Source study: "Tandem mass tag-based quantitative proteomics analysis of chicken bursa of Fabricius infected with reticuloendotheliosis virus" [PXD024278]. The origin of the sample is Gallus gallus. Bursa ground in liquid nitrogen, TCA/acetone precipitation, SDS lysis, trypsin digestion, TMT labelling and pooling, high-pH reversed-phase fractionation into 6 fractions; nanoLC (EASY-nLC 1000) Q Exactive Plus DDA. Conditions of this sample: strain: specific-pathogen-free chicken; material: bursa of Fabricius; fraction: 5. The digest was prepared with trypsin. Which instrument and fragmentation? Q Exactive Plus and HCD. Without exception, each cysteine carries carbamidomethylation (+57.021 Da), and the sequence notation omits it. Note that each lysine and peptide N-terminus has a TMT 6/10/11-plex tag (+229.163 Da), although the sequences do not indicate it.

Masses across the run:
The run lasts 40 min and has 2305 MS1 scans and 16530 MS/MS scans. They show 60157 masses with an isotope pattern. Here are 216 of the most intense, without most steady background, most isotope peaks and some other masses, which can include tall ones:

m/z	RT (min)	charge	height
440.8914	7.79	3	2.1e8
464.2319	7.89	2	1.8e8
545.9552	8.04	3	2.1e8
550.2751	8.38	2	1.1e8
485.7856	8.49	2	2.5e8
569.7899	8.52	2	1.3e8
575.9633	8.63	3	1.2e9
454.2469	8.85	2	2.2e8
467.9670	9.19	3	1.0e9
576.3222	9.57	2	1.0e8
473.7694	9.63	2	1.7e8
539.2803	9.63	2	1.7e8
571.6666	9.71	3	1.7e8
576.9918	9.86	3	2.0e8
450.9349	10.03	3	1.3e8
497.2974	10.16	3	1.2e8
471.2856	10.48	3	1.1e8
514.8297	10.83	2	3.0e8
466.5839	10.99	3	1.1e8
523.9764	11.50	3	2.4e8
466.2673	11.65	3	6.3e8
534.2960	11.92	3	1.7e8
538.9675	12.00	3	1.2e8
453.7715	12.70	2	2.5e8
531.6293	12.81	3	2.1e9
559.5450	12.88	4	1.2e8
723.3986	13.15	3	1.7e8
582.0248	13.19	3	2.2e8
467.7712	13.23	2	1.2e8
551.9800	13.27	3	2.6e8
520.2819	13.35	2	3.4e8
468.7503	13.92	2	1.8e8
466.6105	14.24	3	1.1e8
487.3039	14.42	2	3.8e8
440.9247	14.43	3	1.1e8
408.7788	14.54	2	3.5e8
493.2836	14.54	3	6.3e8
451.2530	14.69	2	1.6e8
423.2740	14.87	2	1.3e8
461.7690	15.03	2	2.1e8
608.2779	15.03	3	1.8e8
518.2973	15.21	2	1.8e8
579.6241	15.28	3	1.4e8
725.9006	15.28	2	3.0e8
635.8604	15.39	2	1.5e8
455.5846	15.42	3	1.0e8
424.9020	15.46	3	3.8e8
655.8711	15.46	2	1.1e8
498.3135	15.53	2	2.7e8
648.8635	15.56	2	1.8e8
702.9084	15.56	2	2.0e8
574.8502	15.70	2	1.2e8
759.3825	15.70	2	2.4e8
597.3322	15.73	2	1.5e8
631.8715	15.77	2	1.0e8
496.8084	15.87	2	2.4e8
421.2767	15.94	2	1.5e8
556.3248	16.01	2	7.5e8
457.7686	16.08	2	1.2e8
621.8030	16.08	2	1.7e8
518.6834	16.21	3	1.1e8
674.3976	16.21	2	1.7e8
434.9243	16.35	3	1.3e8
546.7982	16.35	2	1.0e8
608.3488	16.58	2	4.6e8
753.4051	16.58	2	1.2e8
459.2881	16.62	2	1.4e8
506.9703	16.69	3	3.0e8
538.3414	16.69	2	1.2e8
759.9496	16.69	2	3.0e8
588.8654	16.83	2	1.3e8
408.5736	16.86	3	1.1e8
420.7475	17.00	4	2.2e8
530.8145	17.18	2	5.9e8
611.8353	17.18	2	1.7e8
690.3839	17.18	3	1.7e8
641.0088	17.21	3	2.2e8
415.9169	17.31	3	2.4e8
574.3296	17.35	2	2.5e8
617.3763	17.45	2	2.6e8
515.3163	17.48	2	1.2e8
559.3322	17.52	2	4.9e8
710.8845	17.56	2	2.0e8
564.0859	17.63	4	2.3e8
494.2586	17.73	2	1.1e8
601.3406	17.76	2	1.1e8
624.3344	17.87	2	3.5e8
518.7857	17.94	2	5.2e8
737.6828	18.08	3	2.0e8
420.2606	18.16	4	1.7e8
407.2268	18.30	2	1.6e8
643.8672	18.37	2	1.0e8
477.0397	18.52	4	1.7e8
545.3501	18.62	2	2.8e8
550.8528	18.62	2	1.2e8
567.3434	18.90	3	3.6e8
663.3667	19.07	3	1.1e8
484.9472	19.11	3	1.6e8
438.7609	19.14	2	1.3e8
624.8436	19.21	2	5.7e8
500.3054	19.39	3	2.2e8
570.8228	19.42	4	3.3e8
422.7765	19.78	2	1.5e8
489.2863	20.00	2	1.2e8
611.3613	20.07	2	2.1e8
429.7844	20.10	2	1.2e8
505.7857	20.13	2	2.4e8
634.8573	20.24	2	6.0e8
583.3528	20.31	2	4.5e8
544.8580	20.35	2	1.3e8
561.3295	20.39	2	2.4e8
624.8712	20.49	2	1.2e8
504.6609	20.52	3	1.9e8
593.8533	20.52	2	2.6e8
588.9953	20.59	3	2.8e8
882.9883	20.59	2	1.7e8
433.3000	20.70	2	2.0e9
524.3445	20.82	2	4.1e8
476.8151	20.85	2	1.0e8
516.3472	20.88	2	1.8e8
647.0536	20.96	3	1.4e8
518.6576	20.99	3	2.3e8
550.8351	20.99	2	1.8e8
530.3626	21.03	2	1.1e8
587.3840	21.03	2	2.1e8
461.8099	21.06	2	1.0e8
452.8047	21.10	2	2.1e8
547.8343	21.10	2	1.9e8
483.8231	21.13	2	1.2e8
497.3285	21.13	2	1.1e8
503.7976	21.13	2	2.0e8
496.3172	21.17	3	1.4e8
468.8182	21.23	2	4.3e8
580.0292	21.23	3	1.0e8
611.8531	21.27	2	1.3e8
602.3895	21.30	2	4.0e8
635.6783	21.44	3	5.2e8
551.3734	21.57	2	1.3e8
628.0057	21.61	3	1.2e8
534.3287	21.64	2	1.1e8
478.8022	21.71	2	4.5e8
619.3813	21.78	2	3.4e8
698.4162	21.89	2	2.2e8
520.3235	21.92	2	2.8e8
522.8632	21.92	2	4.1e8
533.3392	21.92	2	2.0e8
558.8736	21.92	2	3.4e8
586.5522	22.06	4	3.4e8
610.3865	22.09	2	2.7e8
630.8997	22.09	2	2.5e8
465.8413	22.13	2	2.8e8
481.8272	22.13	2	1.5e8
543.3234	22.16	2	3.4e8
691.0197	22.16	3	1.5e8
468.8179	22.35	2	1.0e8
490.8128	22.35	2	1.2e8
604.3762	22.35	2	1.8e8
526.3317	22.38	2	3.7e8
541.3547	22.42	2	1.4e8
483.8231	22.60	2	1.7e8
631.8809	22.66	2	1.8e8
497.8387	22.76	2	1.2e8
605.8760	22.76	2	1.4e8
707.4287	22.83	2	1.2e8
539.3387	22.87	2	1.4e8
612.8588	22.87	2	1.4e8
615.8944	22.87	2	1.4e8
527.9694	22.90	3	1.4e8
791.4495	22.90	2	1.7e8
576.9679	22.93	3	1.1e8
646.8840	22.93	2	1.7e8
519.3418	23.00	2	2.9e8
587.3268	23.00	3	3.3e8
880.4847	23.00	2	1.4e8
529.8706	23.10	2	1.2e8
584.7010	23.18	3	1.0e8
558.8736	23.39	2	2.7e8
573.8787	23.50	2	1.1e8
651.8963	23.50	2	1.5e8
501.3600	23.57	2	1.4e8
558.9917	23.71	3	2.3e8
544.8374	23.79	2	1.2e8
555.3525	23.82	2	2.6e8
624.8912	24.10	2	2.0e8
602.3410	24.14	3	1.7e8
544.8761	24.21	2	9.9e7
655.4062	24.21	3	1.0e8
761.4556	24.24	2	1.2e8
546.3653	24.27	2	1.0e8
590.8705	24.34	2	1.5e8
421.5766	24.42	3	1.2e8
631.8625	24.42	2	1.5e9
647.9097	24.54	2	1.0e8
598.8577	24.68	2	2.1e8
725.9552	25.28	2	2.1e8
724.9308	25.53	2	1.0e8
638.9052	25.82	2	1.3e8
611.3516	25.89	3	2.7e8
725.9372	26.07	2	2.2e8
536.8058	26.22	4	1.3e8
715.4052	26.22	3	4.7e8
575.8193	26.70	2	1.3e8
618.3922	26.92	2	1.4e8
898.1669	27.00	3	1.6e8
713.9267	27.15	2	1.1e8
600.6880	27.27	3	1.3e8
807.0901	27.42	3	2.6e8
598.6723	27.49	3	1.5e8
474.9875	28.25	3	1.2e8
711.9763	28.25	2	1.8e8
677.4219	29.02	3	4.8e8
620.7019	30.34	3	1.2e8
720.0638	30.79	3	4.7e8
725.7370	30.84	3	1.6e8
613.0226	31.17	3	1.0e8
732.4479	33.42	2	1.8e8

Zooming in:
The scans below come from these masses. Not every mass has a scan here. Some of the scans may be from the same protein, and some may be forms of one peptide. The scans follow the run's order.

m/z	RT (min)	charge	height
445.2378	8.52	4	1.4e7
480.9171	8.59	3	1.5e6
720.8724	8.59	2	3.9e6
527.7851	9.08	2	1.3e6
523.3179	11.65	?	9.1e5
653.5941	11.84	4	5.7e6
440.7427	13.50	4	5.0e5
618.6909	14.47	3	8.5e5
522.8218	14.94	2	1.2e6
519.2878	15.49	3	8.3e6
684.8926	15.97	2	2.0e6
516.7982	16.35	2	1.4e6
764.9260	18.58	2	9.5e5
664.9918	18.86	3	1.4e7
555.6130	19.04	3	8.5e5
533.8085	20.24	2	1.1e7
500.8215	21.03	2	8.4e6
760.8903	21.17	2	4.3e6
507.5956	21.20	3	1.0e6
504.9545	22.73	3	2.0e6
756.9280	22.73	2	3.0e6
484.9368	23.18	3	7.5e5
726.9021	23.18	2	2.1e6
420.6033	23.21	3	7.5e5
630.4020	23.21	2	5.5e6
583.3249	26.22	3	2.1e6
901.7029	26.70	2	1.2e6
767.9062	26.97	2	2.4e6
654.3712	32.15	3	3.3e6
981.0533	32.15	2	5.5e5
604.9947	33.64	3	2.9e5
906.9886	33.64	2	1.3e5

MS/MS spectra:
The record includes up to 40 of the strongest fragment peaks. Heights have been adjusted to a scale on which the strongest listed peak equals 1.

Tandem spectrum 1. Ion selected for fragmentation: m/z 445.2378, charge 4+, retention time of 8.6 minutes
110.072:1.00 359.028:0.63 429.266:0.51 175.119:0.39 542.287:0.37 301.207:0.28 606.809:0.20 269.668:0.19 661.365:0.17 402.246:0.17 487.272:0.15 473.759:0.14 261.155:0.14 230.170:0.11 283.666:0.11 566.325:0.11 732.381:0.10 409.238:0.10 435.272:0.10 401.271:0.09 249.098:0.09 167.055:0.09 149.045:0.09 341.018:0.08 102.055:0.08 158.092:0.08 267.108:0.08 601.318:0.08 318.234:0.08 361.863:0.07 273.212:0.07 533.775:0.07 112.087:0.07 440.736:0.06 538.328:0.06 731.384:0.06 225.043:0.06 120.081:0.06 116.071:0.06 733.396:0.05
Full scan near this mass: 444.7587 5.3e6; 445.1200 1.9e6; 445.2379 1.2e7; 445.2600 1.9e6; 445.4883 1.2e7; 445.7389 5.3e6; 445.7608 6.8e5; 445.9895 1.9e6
Plausible peptides:
  AQHEHERPEFIR | 99%
Protein: Cytochrome c oxidase subunit (COX6A1, A0A8V0ZC01)
Peaks accounted for: 175.119 (y1) | 435.272 (y3) | 661.365 (y5) | 409.238 (y6^2) | 473.759 (y7^2) | 542.287 (y8^2) | 361.863 (y8^3) | 606.809 (y9^2) | 301.207 (b1) | 429.266 (b2) | 566.325 (b3) | 283.666 (b3^2) | 158.092 (y1-17) | 533.775 (y8-17^2) | 273.212 (a1) | 401.271 (a2) | 538.328 (a3) | 440.736 (prec-18^4) | 249.098 (int(HE-18)) | 267.108 (int(HE)) | 102.055 (imm E) | 110.072 (imm H) | 112.087 (imm R-17) | 120.081 (imm F) | 230.170 (whole tag)

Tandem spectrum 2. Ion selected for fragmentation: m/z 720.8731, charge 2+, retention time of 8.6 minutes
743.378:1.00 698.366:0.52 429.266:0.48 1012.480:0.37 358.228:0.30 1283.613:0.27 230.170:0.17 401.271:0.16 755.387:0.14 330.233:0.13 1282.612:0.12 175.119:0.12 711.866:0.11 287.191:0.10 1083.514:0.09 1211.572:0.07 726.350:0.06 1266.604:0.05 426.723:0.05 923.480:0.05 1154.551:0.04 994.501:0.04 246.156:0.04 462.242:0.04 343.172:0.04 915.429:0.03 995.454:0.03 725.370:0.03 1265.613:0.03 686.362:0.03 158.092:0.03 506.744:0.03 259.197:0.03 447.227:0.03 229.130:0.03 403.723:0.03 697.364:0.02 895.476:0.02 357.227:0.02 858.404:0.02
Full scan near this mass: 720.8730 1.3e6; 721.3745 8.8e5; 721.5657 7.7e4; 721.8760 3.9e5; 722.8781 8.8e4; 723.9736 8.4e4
Plausible peptides:
  GAAPGDGPAASNAR | 99%
Protein: Signal transducer and activator of transcription (STAT6, A0A8V1A4W2)
Peaks accounted for: 175.119 (y1) | 246.156 (y2) | 447.227 (y4) | 686.362 (y7) | 743.378 (y8) | 858.404 (y9) | 915.429 (y10) | 1012.480 (y11) | 506.744 (y11^2) | 1083.514 (y12) | 1154.551 (y13) | 287.191 (b1) | 358.228 (b2) | 429.266 (b3) | 698.366 (b6) | 755.387 (b7) | 923.480 (b9) | 158.092 (y1-17) | 229.130 (y2-17) | 343.172 (y3-17) | 725.370 (y8-18) | 726.350 (y8-17) | 995.454 (y11-17) | 259.197 (a1) | 330.233 (a2) | 401.271 (a3) | 895.476 (a9) | 711.866 (prec-18^2) | 230.170 (whole tag)

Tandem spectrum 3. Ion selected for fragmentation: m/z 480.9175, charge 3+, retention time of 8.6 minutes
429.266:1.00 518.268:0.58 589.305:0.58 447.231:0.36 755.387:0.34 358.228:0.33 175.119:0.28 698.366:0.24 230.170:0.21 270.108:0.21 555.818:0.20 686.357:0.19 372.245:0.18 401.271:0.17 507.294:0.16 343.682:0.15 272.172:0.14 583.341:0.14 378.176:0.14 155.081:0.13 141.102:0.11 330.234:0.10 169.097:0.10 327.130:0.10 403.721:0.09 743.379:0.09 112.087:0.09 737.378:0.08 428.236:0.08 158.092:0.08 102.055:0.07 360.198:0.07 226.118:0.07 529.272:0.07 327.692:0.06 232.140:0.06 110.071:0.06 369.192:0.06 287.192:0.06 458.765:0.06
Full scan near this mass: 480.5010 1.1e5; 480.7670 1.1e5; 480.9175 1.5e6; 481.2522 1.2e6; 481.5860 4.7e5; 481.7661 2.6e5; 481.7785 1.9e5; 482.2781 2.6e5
Same neutral mass as scan 2, at another charge and at about the same time. Recurring here: scan 2's b2, b3, b6, b7, y1, y4, y7 and y8.
Plausible peptides:
  GAAPGDGPAASNAR | 99%
Protein: Signal transducer and activator of transcription (STAT6, A0A8V1A4W2)
Peaks accounted for: 175.119 (y1) | 360.198 (y3) | 447.231 (y4) | 518.268 (y5) | 589.305 (y6) | 686.357 (y7) | 343.682 (y7^2) | 743.379 (y8) | 287.192 (b1) | 358.228 (b2) | 429.266 (b3) | 583.341 (b5) | 698.366 (b6) | 755.387 (b7) | 158.092 (y1-17) | 737.378 (b7-18) | 330.234 (a2) | 401.271 (a3) | 141.102 (int(AP-28)) | 155.081 (int(PG)) | 169.097 (int(AP)) | 226.118 (int(APG)) | 270.108 (int(PGD)) | 327.130 (int(PGDG)) | 112.087 (imm R-17) | 230.170 (whole tag)

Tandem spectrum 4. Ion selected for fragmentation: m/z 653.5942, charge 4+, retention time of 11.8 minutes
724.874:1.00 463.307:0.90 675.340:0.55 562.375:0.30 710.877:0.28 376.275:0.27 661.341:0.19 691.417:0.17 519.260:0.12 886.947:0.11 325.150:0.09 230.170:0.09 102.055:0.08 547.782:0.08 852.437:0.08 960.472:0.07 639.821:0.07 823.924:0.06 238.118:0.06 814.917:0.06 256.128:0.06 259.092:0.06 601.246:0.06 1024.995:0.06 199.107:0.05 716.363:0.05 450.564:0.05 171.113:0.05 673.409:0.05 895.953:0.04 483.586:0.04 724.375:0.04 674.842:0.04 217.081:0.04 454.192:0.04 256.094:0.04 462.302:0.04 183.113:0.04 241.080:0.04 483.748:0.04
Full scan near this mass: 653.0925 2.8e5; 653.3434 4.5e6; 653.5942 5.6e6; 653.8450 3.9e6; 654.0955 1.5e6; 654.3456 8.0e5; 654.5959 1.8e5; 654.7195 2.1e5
Plausible peptides:
  SSDGRPHQPSAVPTGSEEVSK isolated at M+1 | 99%
Protein: ARF guanine nucleotide exchange factor 1 (ARFGEF1, A0A8V0XC58)
Peaks accounted for: 376.275 (y1) | 463.307 (y2) | 562.375 (y3) | 691.417 (y4) | 519.260 (b3) | 483.748 (b7^2) | 547.782 (b8^2) | 639.821 (b10^2) | 675.340 (b11^2) | 450.564 (b11^3) | 724.874 (b12^2) | 483.586 (b12^3) | 823.924 (b14^2) | 852.437 (b15^2) | 895.953 (b16^2) | 960.472 (b17^2) | 1024.995 (b18^2) | 673.409 (y4-18) | 716.363 (b12-17^2) | 814.917 (b14-18^2) | 886.947 (b16-18^2) | 171.113 (int(AV)) | 199.107 (int(PT)) | 217.081 (int(SE)) | 238.118 (int(PSA-18)) | 241.080 (int(EE-18)) | 256.128 (int(PSA)) | 259.092 (int(EE)) | 601.246 (int(PTGSEE)) | 102.055 (imm E) | 230.170 (whole tag)

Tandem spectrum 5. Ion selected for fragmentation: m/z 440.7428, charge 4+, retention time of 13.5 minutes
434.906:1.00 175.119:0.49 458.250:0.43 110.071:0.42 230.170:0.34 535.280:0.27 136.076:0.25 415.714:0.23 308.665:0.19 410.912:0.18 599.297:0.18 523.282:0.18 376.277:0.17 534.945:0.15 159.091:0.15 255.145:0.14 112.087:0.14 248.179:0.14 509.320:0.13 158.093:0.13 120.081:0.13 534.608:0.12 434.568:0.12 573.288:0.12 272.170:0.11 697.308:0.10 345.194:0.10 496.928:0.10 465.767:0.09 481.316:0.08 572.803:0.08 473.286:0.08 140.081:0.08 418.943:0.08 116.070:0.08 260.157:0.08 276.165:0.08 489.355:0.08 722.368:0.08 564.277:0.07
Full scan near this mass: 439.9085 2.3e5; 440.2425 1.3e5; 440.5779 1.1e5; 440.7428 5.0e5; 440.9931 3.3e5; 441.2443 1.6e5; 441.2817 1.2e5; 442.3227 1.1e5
Plausible peptides:
  DRDVDKDWPR | 99%
Protein: Zinc finger CCCH-type containing 13 (ZC3H13, A0A8V0XEC8)
Peaks accounted for: 175.119 (y1) | 272.170 (y2) | 458.250 (y3) | 573.288 (y4) | 465.767 (y5^2) | 523.282 (y6^2) | 345.194 (b1) | 308.665 (b3^2) | 415.714 (b5^2) | 434.906 (b7^3) | 496.928 (b8^3) | 158.093 (y1-17) | 255.145 (y2-17) | 599.297 (b3-17) | 112.087 (imm R-17) | 159.091 (imm W) | 230.170 (whole tag)

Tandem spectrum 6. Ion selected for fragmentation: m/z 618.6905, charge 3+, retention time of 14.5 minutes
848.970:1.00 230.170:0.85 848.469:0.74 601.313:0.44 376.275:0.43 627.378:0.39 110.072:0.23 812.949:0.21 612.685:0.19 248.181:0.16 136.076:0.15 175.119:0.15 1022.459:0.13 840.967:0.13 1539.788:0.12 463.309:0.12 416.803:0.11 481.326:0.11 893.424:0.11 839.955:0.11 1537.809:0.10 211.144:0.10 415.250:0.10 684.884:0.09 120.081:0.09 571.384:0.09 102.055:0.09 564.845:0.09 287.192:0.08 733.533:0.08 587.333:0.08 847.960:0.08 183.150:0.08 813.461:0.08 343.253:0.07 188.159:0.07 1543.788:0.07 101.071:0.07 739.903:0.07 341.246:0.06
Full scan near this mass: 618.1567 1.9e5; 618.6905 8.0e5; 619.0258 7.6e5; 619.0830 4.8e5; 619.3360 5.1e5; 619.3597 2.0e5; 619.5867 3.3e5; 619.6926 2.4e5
Plausible peptides:
  GQADYEEVKK | 99%
Protein: Homeobox protein cut-like (CUX1, A0A8V1AMZ7)
Peaks accounted for: 376.275 (y1) | 733.533 (y2) | 416.803 (y3^2) | 481.326 (y4^2) | 627.378 (y6^2) | 287.192 (b1) | 415.250 (b2) | 601.313 (b4) | 893.424 (b6) | 1022.459 (b7) | 739.903 (b9^2) | 612.685 (prec-18^3) | 101.071 (imm Q) | 102.055 (imm E) | 136.076 (imm Y) | 230.170 (whole tag)

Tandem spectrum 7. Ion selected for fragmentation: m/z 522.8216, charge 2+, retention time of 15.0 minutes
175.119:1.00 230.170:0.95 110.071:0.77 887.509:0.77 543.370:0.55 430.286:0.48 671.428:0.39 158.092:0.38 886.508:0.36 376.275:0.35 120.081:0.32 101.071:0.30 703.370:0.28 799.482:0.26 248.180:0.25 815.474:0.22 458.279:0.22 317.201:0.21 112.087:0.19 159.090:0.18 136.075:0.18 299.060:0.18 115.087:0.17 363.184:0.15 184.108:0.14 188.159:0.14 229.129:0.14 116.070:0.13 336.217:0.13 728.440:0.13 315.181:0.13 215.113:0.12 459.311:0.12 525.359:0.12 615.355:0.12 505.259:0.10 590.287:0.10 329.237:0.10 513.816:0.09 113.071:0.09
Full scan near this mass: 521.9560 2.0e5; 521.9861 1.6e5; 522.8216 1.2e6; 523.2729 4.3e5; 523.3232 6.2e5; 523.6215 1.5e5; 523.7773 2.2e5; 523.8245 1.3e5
Plausible peptides:
  SILQQAR | 99%
Protein: Homeobox protein cut-like (CUX1, A0A8V1AMZ7)
Peaks accounted for: 175.119 (y1) | 615.355 (y5) | 728.440 (y6) | 317.201 (b1) | 430.286 (b2) | 543.370 (b3) | 671.428 (b4) | 799.482 (b5) | 158.092 (y1-17) | 229.129 (y2-17) | 525.359 (b3-18) | 513.816 (prec-18^2) | 101.071 (imm Q) | 112.087 (imm R-17) | 230.170 (whole tag)

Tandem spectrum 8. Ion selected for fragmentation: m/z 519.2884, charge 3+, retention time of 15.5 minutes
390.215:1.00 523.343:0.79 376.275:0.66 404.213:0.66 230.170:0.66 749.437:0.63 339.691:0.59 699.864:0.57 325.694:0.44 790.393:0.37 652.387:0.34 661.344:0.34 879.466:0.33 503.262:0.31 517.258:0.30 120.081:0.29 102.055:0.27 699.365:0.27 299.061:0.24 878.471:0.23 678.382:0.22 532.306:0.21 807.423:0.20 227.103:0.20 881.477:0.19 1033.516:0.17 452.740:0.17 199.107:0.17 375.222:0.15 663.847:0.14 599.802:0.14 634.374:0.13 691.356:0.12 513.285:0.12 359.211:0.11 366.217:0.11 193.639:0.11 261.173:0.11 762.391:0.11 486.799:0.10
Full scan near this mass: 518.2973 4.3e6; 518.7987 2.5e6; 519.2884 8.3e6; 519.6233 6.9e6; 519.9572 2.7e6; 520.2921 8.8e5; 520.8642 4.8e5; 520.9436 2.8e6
Plausible peptides:
  RYEEPEFK | 99%
Protein: Zinc finger CCCH-type containing 13 (ZC3H13, A0A8V0XEC8)
Peaks accounted for: 376.275 (y1) | 523.343 (y2) | 652.387 (y3) | 749.437 (y4) | 375.222 (y4^2) | 878.471 (y5) | 193.639 (b1^2) | 678.382 (b3) | 339.691 (b3^2) | 807.423 (b4) | 404.213 (b4^2) | 452.740 (b5^2) | 1033.516 (b6) | 517.258 (b6^2) | 634.374 (y3-18) | 366.217 (y4-18^2) | 532.306 (b2-17) | 661.344 (b3-17) | 790.393 (b4-17) | 513.285 (prec-18^3) | 199.107 (int(EP-28)) | 227.103 (int(EP)) | 102.055 (imm E) | 120.081 (imm F) | 230.170 (whole tag)

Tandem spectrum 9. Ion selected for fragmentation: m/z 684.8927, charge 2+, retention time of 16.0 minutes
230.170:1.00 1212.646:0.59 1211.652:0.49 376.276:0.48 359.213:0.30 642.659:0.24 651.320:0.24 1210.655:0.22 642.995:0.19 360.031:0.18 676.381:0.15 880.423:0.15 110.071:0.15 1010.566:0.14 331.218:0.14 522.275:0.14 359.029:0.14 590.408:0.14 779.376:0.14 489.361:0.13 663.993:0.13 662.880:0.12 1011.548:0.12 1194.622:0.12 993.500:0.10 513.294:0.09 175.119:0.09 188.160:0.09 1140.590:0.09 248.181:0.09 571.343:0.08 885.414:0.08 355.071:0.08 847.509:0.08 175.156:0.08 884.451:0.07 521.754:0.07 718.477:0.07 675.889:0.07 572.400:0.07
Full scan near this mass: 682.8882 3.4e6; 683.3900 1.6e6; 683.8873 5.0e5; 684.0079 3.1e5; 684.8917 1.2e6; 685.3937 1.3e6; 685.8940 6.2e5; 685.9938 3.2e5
Plausible peptides:
  EYEQTLK | 99%
Protein: Homeobox protein cut-like (CUX1, A0A8V1AMZ7)
Peaks accounted for: 376.276 (y1) | 489.361 (y2) | 590.408 (y3) | 847.509 (y5) | 1010.566 (y6) | 359.213 (b1) | 522.275 (b2) | 651.320 (b3) | 779.376 (b4) | 880.423 (b5) | 993.500 (b6) | 572.400 (y3-18) | 331.218 (a1) | 675.889 (prec-18^2) | 676.381 (prec-17^2) | 230.170 (whole tag)

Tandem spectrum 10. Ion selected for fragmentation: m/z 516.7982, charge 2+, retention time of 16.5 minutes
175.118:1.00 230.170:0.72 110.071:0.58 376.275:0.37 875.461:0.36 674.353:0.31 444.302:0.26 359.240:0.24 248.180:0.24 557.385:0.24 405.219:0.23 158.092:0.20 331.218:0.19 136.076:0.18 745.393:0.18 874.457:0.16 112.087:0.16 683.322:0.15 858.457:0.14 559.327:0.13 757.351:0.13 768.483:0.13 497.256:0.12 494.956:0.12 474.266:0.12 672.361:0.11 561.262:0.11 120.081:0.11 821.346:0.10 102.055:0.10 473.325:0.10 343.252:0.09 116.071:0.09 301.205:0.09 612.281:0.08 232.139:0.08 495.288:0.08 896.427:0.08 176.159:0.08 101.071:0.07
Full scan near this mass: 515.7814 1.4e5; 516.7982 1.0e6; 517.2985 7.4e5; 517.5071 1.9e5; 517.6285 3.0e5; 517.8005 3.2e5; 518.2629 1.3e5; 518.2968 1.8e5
Plausible peptides:
  TIDDALR | 85%
Protein: Oral-facial-digital syndrome 1 (V9GVH4)
Peaks accounted for: 175.118 (y1) | 359.240 (y3) | 474.266 (y4) | 331.218 (b1) | 444.302 (b2) | 559.327 (b3) | 674.353 (b4) | 745.393 (b5) | 158.092 (y1-17) | 112.087 (imm R-17) | 230.170 (whole tag)

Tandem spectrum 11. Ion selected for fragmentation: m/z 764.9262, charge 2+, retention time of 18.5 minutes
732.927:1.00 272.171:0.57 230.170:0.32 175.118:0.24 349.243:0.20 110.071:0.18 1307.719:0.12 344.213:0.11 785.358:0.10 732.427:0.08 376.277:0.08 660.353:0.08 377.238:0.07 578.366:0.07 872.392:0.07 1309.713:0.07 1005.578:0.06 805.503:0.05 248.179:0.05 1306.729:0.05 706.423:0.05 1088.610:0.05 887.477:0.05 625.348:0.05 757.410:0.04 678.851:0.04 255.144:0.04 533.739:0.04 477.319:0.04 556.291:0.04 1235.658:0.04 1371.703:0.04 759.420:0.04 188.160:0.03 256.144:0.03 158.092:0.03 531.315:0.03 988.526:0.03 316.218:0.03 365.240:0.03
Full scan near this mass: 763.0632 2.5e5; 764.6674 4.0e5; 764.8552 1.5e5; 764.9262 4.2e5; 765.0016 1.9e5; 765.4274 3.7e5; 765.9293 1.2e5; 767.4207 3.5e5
Plausible peptides:
  FM[Oxidation]AEVQTTK | 90%
Protein: Signal transducer and activator of transcription (STAT6, A0A8V1A4W2)
Peaks accounted for: 376.277 (y1) | 477.319 (y2) | 578.366 (y3) | 706.423 (y4) | 805.503 (y5) | 1005.578 (y7) | 377.238 (b1) | 1088.610 (y8-64) | 531.315 (b3-64) | 660.353 (b4-64) | 759.420 (b5-64) | 887.477 (b6-64) | 988.526 (b7-64) | 349.243 (a1) | 732.927 (prec-64^2) | 230.170 (whole tag)

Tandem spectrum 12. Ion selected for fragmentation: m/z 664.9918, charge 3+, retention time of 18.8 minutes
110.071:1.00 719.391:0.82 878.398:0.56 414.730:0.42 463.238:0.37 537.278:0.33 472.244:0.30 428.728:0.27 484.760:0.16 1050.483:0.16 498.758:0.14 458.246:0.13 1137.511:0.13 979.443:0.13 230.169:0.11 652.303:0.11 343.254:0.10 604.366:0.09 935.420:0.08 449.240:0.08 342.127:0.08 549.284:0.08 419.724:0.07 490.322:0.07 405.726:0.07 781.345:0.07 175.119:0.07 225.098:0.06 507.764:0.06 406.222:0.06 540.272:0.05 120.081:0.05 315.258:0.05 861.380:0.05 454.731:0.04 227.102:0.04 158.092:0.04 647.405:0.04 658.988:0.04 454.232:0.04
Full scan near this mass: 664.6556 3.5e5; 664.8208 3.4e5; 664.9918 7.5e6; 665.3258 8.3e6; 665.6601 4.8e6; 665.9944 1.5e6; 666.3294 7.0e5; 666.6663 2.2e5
Plausible peptides:
  IFNDHSATPEDFQSR | 99%
Protein: Signal transducer and activator of transcription (STAT6, A0A8V1A4W2)
Peaks accounted for: 175.119 (y1) | 537.278 (y4) | 652.303 (y5) | 781.345 (y6) | 878.398 (y7) | 979.443 (y8) | 1050.483 (y9) | 1137.511 (y10) | 343.254 (b1) | 490.322 (b2) | 604.366 (b3) | 719.391 (b4) | 428.728 (b5^2) | 472.244 (b6^2) | 507.764 (b7^2) | 158.092 (y1-17) | 861.380 (y7-17) | 419.724 (b5-18^2) | 463.238 (b6-18^2) | 498.758 (b7-18^2) | 549.284 (b8-18^2) | 315.258 (a1) | 658.988 (prec-18^3) | 225.098 (int(HS)) | 227.102 (int(PE)) | 342.127 (int(PED)) | 110.071 (imm H) | 120.081 (imm F) | 230.169 (whole tag)

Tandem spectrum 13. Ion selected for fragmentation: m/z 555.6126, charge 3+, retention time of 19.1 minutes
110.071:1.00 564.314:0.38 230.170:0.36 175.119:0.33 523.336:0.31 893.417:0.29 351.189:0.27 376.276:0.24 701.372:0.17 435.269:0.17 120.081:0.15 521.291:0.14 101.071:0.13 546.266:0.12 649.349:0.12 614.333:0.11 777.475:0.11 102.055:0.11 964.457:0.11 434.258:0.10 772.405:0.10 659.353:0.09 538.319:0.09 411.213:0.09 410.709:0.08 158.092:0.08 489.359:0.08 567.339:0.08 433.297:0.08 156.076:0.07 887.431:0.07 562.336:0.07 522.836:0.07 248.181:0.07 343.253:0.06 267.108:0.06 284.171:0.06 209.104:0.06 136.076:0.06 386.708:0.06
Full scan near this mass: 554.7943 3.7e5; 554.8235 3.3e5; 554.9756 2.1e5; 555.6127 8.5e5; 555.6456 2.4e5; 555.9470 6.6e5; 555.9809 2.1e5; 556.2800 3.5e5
Plausible peptides:
  FGSQEDAHEFLR | 99%
Protein: ubiquitinyl hydrolase 1 (A0A8V1ALD4)
Peaks accounted for: 175.119 (y1) | 435.269 (y3) | 564.314 (y4) | 701.372 (y5) | 351.189 (y5^2) | 772.405 (y6) | 386.708 (y6^2) | 887.431 (y7) | 434.258 (b2) | 521.291 (b3) | 649.349 (b4) | 893.417 (b6) | 964.457 (b7) | 158.092 (y1-17) | 209.104 (int(AH)) | 267.108 (int(HE)) | 101.071 (imm Q) | 102.055 (imm E) | 110.071 (imm H) | 120.081 (imm F) | 230.170 (whole tag)

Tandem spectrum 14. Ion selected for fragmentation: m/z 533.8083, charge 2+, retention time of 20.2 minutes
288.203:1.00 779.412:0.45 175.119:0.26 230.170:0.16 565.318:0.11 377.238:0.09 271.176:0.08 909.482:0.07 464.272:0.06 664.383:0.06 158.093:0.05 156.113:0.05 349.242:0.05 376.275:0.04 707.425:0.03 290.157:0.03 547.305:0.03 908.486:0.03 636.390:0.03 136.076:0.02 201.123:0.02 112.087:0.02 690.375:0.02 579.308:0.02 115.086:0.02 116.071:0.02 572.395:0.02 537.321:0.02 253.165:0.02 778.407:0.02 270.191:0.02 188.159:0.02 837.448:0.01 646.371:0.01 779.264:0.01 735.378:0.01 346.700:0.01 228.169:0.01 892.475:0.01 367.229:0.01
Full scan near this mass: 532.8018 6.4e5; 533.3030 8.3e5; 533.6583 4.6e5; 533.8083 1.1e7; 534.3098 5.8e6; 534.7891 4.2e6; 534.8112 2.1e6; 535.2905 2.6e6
Plausible peptides:
  FSTVDIR | 99%
Protein: Ribosome quality control complex subunit NEMF (NEMF, A0A8V0Z307)
Peaks accounted for: 175.119 (y1) | 288.203 (y2) | 690.375 (y6) | 377.238 (b1) | 464.272 (b2) | 565.318 (b3) | 664.383 (b4) | 779.412 (b5) | 158.093 (y1-17) | 270.191 (y2-18) | 271.176 (y2-17) | 547.305 (b3-18) | 646.371 (b4-18) | 349.242 (a1) | 537.321 (a3) | 636.390 (a4) | 201.123 (int(TV)) | 112.087 (imm R-17) | 230.170 (whole tag)

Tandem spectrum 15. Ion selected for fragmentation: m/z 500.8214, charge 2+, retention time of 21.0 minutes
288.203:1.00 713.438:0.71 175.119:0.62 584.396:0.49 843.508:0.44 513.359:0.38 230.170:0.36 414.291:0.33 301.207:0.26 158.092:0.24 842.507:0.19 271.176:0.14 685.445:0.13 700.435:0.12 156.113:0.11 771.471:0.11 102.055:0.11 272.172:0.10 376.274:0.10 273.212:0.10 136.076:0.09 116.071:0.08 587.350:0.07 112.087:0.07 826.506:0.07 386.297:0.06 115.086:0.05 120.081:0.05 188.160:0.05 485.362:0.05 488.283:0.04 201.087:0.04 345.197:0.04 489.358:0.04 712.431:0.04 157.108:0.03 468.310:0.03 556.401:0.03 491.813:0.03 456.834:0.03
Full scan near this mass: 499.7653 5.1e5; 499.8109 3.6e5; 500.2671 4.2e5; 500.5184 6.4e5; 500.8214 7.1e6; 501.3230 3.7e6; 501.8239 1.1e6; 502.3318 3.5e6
Plausible peptides:
  ALVAELR | 90%
Protein: Ribosome quality control complex subunit NEMF (NEMF, A0A8V0Z307)
Peaks accounted for: 175.119 (y1) | 288.203 (y2) | 488.283 (y4) | 587.350 (y5) | 700.435 (y6) | 301.207 (b1) | 414.291 (b2) | 513.359 (b3) | 584.396 (b4) | 713.438 (b5) | 157.108 (y1-18) | 158.092 (y1-17) | 271.176 (y2-17) | 273.212 (a1) | 386.297 (a2) | 485.362 (a3) | 556.401 (a4) | 685.445 (a5) | 491.813 (prec-18^2) | 201.087 (int(AE)) | 102.055 (imm E) | 112.087 (imm R-17) | 230.170 (whole tag)

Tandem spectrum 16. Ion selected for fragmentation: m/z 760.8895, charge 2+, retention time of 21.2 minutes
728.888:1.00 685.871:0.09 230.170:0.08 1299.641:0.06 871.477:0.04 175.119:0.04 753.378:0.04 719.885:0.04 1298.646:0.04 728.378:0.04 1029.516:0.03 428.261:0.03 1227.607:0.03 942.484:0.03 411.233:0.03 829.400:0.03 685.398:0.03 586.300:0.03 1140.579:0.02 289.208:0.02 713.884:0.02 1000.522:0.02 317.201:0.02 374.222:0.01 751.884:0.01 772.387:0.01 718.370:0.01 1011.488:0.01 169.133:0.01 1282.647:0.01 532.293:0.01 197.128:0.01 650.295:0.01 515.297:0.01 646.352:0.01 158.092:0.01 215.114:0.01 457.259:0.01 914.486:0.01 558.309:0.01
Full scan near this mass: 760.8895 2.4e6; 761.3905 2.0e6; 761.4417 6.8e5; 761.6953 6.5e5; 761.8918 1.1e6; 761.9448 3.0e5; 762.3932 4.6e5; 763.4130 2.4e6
Plausible peptides:
  SGM[Oxidation]EWGLSPVGR | 99%
Protein: Cytochrome c oxidase subunit 7B, mitochondrial (COX7B, A0A8V0YNA8)
Peaks accounted for: 175.119 (y1) | 428.261 (y4) | 515.297 (y5) | 685.398 (y7) | 871.477 (y8) | 1000.522 (y9) | 317.201 (b1) | 374.222 (b2) | 650.295 (b4) | 158.092 (y1-17) | 215.114 (y2-17) | 411.233 (y4-17) | 1140.579 (y11-64) | 457.259 (b3-64) | 586.300 (b4-64) | 829.400 (b6-64) | 942.484 (b7-64) | 1029.516 (b8-64) | 289.208 (a1) | 728.888 (prec-64^2) | 751.884 (prec-18^2) | 230.170 (whole tag)

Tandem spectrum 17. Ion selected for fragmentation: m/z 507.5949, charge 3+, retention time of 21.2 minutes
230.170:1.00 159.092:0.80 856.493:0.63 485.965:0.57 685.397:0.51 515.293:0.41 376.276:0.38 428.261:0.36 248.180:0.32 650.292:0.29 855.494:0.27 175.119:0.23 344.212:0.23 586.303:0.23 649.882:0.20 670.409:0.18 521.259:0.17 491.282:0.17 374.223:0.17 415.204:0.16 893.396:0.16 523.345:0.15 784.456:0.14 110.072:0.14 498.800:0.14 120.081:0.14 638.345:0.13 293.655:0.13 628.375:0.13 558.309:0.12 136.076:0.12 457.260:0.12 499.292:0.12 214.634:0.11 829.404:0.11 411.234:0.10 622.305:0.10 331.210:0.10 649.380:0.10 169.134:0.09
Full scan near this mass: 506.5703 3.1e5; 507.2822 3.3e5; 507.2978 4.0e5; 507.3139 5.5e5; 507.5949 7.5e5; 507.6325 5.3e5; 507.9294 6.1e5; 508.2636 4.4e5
The same neutral mass as scan 16, in a different charge state and at about the same time. The peaks in common include that scan's b2, y1, y4, y5 and y7.
Plausible peptides:
  SGM[Oxidation]EWGLSPVGR | 99%
Protein: Cytochrome c oxidase subunit 7B, mitochondrial (COX7B, A0A8V0YNA8)
Peaks accounted for: 175.119 (y1) | 331.210 (y3) | 428.261 (y4) | 214.634 (y4^2) | 515.293 (y5) | 628.375 (y6) | 685.397 (y7) | 374.223 (b2) | 521.259 (b3) | 893.396 (b6) | 411.234 (y4-17) | 457.260 (b3-64) | 586.303 (b4-64) | 829.404 (b6-64) | 159.092 (imm W) | 230.170 (whole tag)

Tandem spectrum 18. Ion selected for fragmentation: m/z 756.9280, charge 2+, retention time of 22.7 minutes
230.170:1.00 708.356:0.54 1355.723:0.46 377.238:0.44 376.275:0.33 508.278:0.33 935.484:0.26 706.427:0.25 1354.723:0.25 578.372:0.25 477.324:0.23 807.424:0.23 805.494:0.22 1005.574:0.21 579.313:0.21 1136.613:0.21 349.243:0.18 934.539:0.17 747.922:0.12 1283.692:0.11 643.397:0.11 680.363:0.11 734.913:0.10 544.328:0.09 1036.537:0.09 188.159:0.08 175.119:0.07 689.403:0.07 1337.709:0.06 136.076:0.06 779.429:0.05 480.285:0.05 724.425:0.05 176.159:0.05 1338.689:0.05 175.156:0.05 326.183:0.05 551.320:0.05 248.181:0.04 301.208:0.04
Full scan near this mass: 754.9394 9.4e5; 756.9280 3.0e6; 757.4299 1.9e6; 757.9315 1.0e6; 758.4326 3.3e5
Against scan 11, the neutral mass is about 16.00 Da lighter. The peaks in common include scan 11's b1, y1, y2, y3, y4, y5 and y7.
Plausible peptides:
  FMAEVQTTK | 99%
Protein: Signal transducer and activator of transcription (STAT6, A0A8V1A4W2)
Peaks accounted for: 376.275 (y1) | 477.324 (y2) | 578.372 (y3) | 706.427 (y4) | 805.494 (y5) | 934.539 (y6) | 1005.574 (y7) | 1136.613 (y8) | 377.238 (b1) | 508.278 (b2) | 579.313 (b3) | 708.356 (b4) | 807.424 (b5) | 935.484 (b6) | 1036.537 (b7) | 689.403 (y4-17) | 349.243 (a1) | 480.285 (a2) | 551.320 (a3) | 680.363 (a4) | 779.429 (a5) | 747.922 (prec-18^2) | 230.170 (whole tag)

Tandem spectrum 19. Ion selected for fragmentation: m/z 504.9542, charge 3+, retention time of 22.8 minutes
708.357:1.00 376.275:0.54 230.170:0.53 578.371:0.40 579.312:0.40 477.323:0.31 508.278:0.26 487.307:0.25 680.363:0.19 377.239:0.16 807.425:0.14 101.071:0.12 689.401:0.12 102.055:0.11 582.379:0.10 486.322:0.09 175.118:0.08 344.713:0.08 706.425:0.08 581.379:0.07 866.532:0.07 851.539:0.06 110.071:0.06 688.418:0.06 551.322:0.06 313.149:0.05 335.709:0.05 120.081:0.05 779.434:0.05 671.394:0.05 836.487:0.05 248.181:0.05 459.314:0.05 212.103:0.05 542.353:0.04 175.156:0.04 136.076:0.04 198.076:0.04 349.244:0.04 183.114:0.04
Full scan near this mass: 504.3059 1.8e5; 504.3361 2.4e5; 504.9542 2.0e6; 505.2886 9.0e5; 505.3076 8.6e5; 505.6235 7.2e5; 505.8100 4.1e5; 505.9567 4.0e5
Same neutral mass as scan 18, at another charge and at about the same time. The peaks in common include that scan's b2, b3, b4, b5, y1, y2, y3 and y4.
Plausible peptides:
  FMAEVQTTK | 99%
Protein: Signal transducer and activator of transcription (STAT6, A0A8V1A4W2)
Peaks accounted for: 376.275 (y1) | 477.323 (y2) | 578.371 (y3) | 706.425 (y4) | 377.239 (b1) | 508.278 (b2) | 579.312 (b3) | 708.357 (b4) | 807.425 (b5) | 459.314 (y2-18) | 688.418 (y4-18) | 689.401 (y4-17) | 344.713 (y4-18^2) | 349.244 (a1) | 551.322 (a3) | 680.363 (a4) | 779.434 (a5) | 101.071 (imm Q) | 102.055 (imm E) | 120.081 (imm F) | 230.170 (whole tag)

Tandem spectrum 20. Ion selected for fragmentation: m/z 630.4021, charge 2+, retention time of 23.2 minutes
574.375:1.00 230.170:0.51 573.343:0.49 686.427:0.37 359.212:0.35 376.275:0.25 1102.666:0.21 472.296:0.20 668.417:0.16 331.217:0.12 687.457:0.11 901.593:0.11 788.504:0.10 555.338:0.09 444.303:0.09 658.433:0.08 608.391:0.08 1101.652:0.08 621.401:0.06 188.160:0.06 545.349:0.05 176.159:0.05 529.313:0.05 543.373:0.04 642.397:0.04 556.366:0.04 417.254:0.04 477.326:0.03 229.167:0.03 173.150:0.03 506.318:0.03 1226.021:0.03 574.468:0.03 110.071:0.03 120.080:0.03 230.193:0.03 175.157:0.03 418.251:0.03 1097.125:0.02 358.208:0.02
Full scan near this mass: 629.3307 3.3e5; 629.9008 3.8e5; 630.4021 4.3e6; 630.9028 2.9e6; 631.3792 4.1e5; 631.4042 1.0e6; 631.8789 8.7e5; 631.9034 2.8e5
Plausible peptides:
  ELTIPTK | 99%
Protein: ARF guanine nucleotide exchange factor 1 (ARFGEF1, A0A8V0XC58)
Peaks accounted for: 376.275 (y1) | 477.326 (y2) | 574.375 (y3) | 687.457 (y4) | 788.504 (y5) | 901.593 (y6) | 359.212 (b1) | 472.296 (b2) | 573.343 (b3) | 686.427 (b4) | 556.366 (y3-18) | 555.338 (b3-18) | 668.417 (b4-18) | 331.217 (a1) | 444.303 (a2) | 545.349 (a3) | 658.433 (a4) | 621.401 (prec-18^2) | 230.170 (whole tag)

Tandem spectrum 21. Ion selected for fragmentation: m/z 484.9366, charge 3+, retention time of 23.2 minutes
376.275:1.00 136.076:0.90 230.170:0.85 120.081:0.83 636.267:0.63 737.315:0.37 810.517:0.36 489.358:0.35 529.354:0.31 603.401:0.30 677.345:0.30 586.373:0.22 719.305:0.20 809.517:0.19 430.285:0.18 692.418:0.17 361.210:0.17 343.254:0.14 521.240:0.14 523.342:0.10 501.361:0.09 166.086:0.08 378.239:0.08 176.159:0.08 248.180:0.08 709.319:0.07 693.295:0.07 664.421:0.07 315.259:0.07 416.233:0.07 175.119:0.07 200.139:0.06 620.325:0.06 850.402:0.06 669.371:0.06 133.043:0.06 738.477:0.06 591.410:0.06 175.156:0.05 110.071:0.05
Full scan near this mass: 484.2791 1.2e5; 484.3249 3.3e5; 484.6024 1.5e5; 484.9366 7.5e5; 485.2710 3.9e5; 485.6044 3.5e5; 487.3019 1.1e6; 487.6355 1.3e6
Plausible peptides:
  MCDTLNLK | 99%
Protein: Signal transducer and activator of transcription (STAT6, A0A8V1A4W2)
Peaks accounted for: 376.275 (y1) | 489.358 (y2) | 603.401 (y3) | 361.210 (b1) | 521.240 (b2) | 636.267 (b3) | 737.315 (b4) | 850.402 (b5) | 586.373 (y3-17) | 719.305 (b4-18) | 709.319 (a4) | 133.043 (imm C(cam)) | 230.170 (whole tag)

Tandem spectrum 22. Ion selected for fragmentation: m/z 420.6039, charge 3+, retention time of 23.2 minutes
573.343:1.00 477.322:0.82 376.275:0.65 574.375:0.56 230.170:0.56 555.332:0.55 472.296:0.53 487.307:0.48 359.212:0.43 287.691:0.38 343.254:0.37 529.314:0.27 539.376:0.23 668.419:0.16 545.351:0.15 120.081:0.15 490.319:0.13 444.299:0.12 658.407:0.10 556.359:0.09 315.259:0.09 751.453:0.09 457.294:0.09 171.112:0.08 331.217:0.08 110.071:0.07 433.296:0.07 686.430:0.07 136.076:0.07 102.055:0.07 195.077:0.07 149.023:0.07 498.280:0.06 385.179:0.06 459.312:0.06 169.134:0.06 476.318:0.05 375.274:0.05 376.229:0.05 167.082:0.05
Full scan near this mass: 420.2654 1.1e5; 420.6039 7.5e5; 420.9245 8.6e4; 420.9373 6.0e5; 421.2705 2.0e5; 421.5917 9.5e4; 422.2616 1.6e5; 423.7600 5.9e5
Same neutral mass as scan 20, in a different charge state and at about the same time. Shared peaks include that scan's b1, b2, b3, b4, y1, y2 and y3.
Plausible peptides:
  ELTIPTK | 99%
Protein: ARF guanine nucleotide exchange factor 1 (ARFGEF1, A0A8V0XC58)
Peaks accounted for: 376.275 (y1) | 477.322 (y2) | 574.375 (y3) | 287.691 (y3^2) | 359.212 (b1) | 472.296 (b2) | 573.343 (b3) | 686.430 (b4) | 459.312 (y2-18) | 556.359 (y3-18) | 555.332 (b3-18) | 668.419 (b4-18) | 331.217 (a1) | 444.299 (a2) | 545.351 (a3) | 102.055 (imm E) | 230.170 (whole tag)

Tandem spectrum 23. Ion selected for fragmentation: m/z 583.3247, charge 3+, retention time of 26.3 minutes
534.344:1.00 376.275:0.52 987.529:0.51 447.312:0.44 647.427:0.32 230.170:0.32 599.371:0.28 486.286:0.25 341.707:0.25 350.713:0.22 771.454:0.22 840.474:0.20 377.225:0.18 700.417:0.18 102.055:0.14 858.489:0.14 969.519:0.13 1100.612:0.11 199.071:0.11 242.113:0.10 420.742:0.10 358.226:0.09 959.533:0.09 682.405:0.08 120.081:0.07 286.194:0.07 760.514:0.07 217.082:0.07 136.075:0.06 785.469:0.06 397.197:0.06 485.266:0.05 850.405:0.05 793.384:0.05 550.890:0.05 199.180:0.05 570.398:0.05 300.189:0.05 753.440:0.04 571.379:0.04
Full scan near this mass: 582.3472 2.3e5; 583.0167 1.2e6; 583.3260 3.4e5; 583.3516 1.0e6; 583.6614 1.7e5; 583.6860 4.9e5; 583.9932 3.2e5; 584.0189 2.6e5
Plausible peptides:
  AGLLSNLGPCCK | 90%
Protein: Zinc finger CCCH-type containing 13 (ZC3H13, A0A8V0XEC8)
Peaks accounted for: 376.275 (y1) | 793.384 (y4) | 397.197 (y4^2) | 850.405 (y5) | 358.226 (b2) | 785.469 (b6) | 230.170 (whole tag)
Probable second peptide in the scan: QQITASELLSAK (3+), giving 447.312 (y2) | 486.286 (b2) | 534.344 (y3) | 599.371 (b3) | 647.427 (y4) | 700.417 (b4) | 760.514 (y5) | 771.454 (b5) | 858.489 (b6) | 987.529 (b7) | 1100.612 (b8)

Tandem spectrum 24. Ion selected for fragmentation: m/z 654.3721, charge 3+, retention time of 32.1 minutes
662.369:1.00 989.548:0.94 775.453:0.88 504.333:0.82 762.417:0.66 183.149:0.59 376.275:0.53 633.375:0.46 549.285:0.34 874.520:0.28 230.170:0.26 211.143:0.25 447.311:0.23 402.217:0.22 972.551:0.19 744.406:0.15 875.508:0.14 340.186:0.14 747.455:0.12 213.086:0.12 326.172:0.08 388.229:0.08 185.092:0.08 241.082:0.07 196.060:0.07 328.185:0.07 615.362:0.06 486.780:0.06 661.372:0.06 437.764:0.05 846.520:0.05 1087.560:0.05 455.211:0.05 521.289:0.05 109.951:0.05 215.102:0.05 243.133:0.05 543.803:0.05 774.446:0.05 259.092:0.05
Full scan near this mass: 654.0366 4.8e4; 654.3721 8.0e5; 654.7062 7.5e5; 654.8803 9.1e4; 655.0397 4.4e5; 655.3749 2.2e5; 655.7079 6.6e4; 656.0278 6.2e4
Plausible peptides:
  GDFLLVDPIEEGAK | 99%
Protein: Probable RNA-binding protein EIF1AD (eif1ad, Q6K1L7)
Peaks accounted for: 376.275 (y1) | 447.311 (y2) | 504.333 (y3) | 633.375 (y4) | 762.417 (y5) | 875.508 (y6) | 972.551 (y7) | 486.780 (y7^2) | 402.217 (b2) | 549.285 (b3) | 662.369 (b4) | 775.453 (b5) | 874.520 (b6) | 989.548 (b7) | 615.362 (y4-18) | 744.406 (y5-18) | 521.289 (a3) | 747.455 (a5) | 183.149 (int(PI-28)) | 185.092 (int(DP-28)) | 211.143 (int(PI)) | 213.086 (int(DP)) | 215.102 (int(VD)) | 241.082 (int(EE-18)) | 243.133 (int(IE)) | 259.092 (int(EE)) | 326.172 (int(DPI)) | 328.185 (int(LVD)) | 340.186 (int(PIE)) | 455.211 (int(DPIE)) | 230.170 (whole tag)

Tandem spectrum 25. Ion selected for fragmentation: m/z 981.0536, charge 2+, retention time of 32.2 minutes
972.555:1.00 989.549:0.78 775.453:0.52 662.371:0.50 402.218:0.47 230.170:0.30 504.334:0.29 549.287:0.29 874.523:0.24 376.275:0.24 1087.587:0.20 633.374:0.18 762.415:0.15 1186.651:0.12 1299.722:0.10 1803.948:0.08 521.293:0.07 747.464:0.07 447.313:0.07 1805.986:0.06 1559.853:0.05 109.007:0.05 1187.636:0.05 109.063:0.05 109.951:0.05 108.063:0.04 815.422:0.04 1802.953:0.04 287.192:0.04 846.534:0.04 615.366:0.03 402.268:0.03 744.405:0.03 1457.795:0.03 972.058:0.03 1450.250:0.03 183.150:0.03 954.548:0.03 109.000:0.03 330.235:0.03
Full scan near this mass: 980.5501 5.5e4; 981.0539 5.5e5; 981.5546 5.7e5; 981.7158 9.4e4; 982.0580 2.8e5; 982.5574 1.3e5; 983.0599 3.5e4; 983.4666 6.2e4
The same neutral mass as scan 24, in a different charge state and at about the same time. The peaks in common include scan 24's b6, b7, y1, y2, y3, y4, y5 and y7.
Plausible peptides:
  GDFLLVDPIEEGAK | 99%
Protein: Probable RNA-binding protein EIF1AD (eif1ad, Q6K1L7)
Peaks accounted for: 376.275 (y1) | 447.313 (y2) | 504.334 (y3) | 633.374 (y4) | 762.415 (y5) | 972.555 (y7) | 1087.587 (y8) | 1186.651 (y9) | 287.192 (b1) | 402.218 (b2) | 549.287 (b3) | 662.371 (b4) | 775.453 (b5) | 874.523 (b6) | 989.549 (b7) | 615.366 (y4-18) | 744.405 (y5-18) | 954.548 (y7-18) | 521.293 (a3) | 747.464 (a5) | 846.534 (a6) | 230.170 (whole tag)

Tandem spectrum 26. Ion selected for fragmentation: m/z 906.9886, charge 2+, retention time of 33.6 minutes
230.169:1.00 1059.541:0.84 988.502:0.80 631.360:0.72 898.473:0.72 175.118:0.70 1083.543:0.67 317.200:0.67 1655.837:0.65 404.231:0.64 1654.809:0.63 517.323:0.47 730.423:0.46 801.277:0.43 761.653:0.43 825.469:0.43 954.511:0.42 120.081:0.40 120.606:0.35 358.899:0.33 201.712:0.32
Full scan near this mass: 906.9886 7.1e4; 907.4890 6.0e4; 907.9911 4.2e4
Plausible peptides:
  SSINVEEAFFTLAR | 99%
Protein: small monomeric GTPase (RAB8B, A0A8V0ZXW3)
Peaks accounted for: 175.118 (y1) | 825.469 (y7) | 954.511 (y8) | 1083.543 (y9) | 317.200 (b1) | 404.231 (b2) | 517.323 (b3) | 631.360 (b4) | 730.423 (b5) | 988.502 (b7) | 1059.541 (b8) | 898.473 (prec-17^2) | 120.081 (imm F) | 230.169 (whole tag)

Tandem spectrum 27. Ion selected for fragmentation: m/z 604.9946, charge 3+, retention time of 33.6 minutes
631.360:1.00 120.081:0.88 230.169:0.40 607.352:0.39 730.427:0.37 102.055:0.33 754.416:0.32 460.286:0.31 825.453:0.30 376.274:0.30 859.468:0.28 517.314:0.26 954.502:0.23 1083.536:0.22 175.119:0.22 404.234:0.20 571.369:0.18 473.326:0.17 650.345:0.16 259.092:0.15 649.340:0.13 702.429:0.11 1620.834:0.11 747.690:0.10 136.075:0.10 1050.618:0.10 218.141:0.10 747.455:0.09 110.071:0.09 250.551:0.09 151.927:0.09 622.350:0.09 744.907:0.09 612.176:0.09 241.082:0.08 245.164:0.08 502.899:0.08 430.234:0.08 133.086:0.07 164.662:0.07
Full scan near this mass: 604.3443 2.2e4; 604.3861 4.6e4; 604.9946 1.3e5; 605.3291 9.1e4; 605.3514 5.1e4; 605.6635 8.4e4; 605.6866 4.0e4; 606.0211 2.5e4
The same neutral mass as scan 26, in a different charge state and at about the same time. The peaks in common include that scan's b2, b3, b4, b5, y1, y7, y8 and y9.
Plausible peptides:
  SSINVEEAFFTLAR | 99%
Protein: small monomeric GTPase (RAB8B, A0A8V0ZXW3)
Peaks accounted for: 175.119 (y1) | 460.286 (y4) | 607.352 (y5) | 754.416 (y6) | 825.453 (y7) | 954.502 (y8) | 1083.536 (y9) | 404.234 (b2) | 517.314 (b3) | 631.360 (b4) | 730.427 (b5) | 859.468 (b6) | 1620.834 (b13-18) | 702.429 (a5) | 241.082 (int(EE-18)) | 259.092 (int(EE)) | 102.055 (imm E) | 120.081 (imm F) | 230.169 (whole tag)

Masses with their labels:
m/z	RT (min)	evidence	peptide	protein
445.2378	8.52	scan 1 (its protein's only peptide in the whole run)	AQHEHERPEFIR	COX6A1 (rests on one peptide)
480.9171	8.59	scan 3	GAAPGDGPAASNAR	STAT6
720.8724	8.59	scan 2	GAAPGDGPAASNAR	STAT6
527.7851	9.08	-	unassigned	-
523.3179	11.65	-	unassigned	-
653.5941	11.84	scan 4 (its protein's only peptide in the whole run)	SSDGRPHQPSAVPTGSEEVSK isolated at M+1	ARFGEF1 (rests on one peptide)
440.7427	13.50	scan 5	DRDVDKDWPR	ZC3H13
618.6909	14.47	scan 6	GQADYEEVKK	CUX1
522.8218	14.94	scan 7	SILQQAR	CUX1
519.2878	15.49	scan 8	RYEEPEFK	ZC3H13
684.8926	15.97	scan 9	EYEQTLK	CUX1
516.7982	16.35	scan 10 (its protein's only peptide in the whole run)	TIDDALR	Oral-facial-digital syndrome 1 (V9GVH4) (rests on one peptide)
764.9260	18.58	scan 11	FM[Oxidation]AEVQTTK	STAT6
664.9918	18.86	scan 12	IFNDHSATPEDFQSR	STAT6
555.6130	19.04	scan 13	FGSQEDAHEFLR	ubiquitinyl hydrolase 1 (A0A8V1ALD4)
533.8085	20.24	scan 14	FSTVDIR	NEMF
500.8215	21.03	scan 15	ALVAELR	NEMF
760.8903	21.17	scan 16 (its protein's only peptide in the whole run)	SGM[Oxidation]EWGLSPVGR	COX7B (rests on one peptide)
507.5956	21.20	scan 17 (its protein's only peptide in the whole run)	SGM[Oxidation]EWGLSPVGR	COX7B (rests on one peptide)
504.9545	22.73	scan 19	FMAEVQTTK	STAT6
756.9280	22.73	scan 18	FMAEVQTTK	STAT6
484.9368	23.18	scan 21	MCDTLNLK	STAT6
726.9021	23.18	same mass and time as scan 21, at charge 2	MCDTLNLK	STAT6
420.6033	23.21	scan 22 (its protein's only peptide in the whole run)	ELTIPTK	ARFGEF1 (rests on one peptide)
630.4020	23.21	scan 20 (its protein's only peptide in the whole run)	ELTIPTK	ARFGEF1 (rests on one peptide)
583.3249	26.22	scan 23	AGLLSNLGPCCK	ZC3H13
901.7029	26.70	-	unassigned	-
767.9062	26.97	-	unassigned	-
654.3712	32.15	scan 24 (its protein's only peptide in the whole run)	GDFLLVDPIEEGAK	eif1ad (rests on one peptide)
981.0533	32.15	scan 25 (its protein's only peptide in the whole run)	GDFLLVDPIEEGAK	eif1ad (rests on one peptide)
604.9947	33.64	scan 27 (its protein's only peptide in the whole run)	SSINVEEAFFTLAR	RAB8B (rests on one peptide)
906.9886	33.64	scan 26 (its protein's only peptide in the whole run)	SSINVEEAFFTLAR	RAB8B (rests on one peptide)

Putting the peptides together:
- Scans 2, 3, 11, 12, 18, 19 and 21: 4 peptides of Signal transducer and activator of transcription (STAT6, A0A8V1A4W2). These scans cover residues 286-299, 586-602 and 616-630 of its 1002 residues.
- Scans 4, 20 and 22: 2 peptides of ARF guanine nucleotide exchange factor 1 (ARFGEF1, A0A8V0XC58). These scans cover residues 902-908 and 1592-1612 of its 1860 residues.
- Scans 5, 8 and 23: 3 peptides of Zinc finger CCCH-type containing 13 (ZC3H13, A0A8V0XEC8). These scans cover residues 956-963, 1306-1315 and 1559-1570 of its 1645 residues.
- Scans 6, 7 and 9: 3 peptides of Homeobox protein cut-like (CUX1, A0A8V1AMZ7). These scans cover residues 159-165, 358-367 and 719-725 of its 1560 residues.
- Scans 14 and 15: 2 peptides of Ribosome quality control complex subunit NEMF (NEMF, A0A8V0Z307). These scans cover residues 5-18 of its 1071 residues.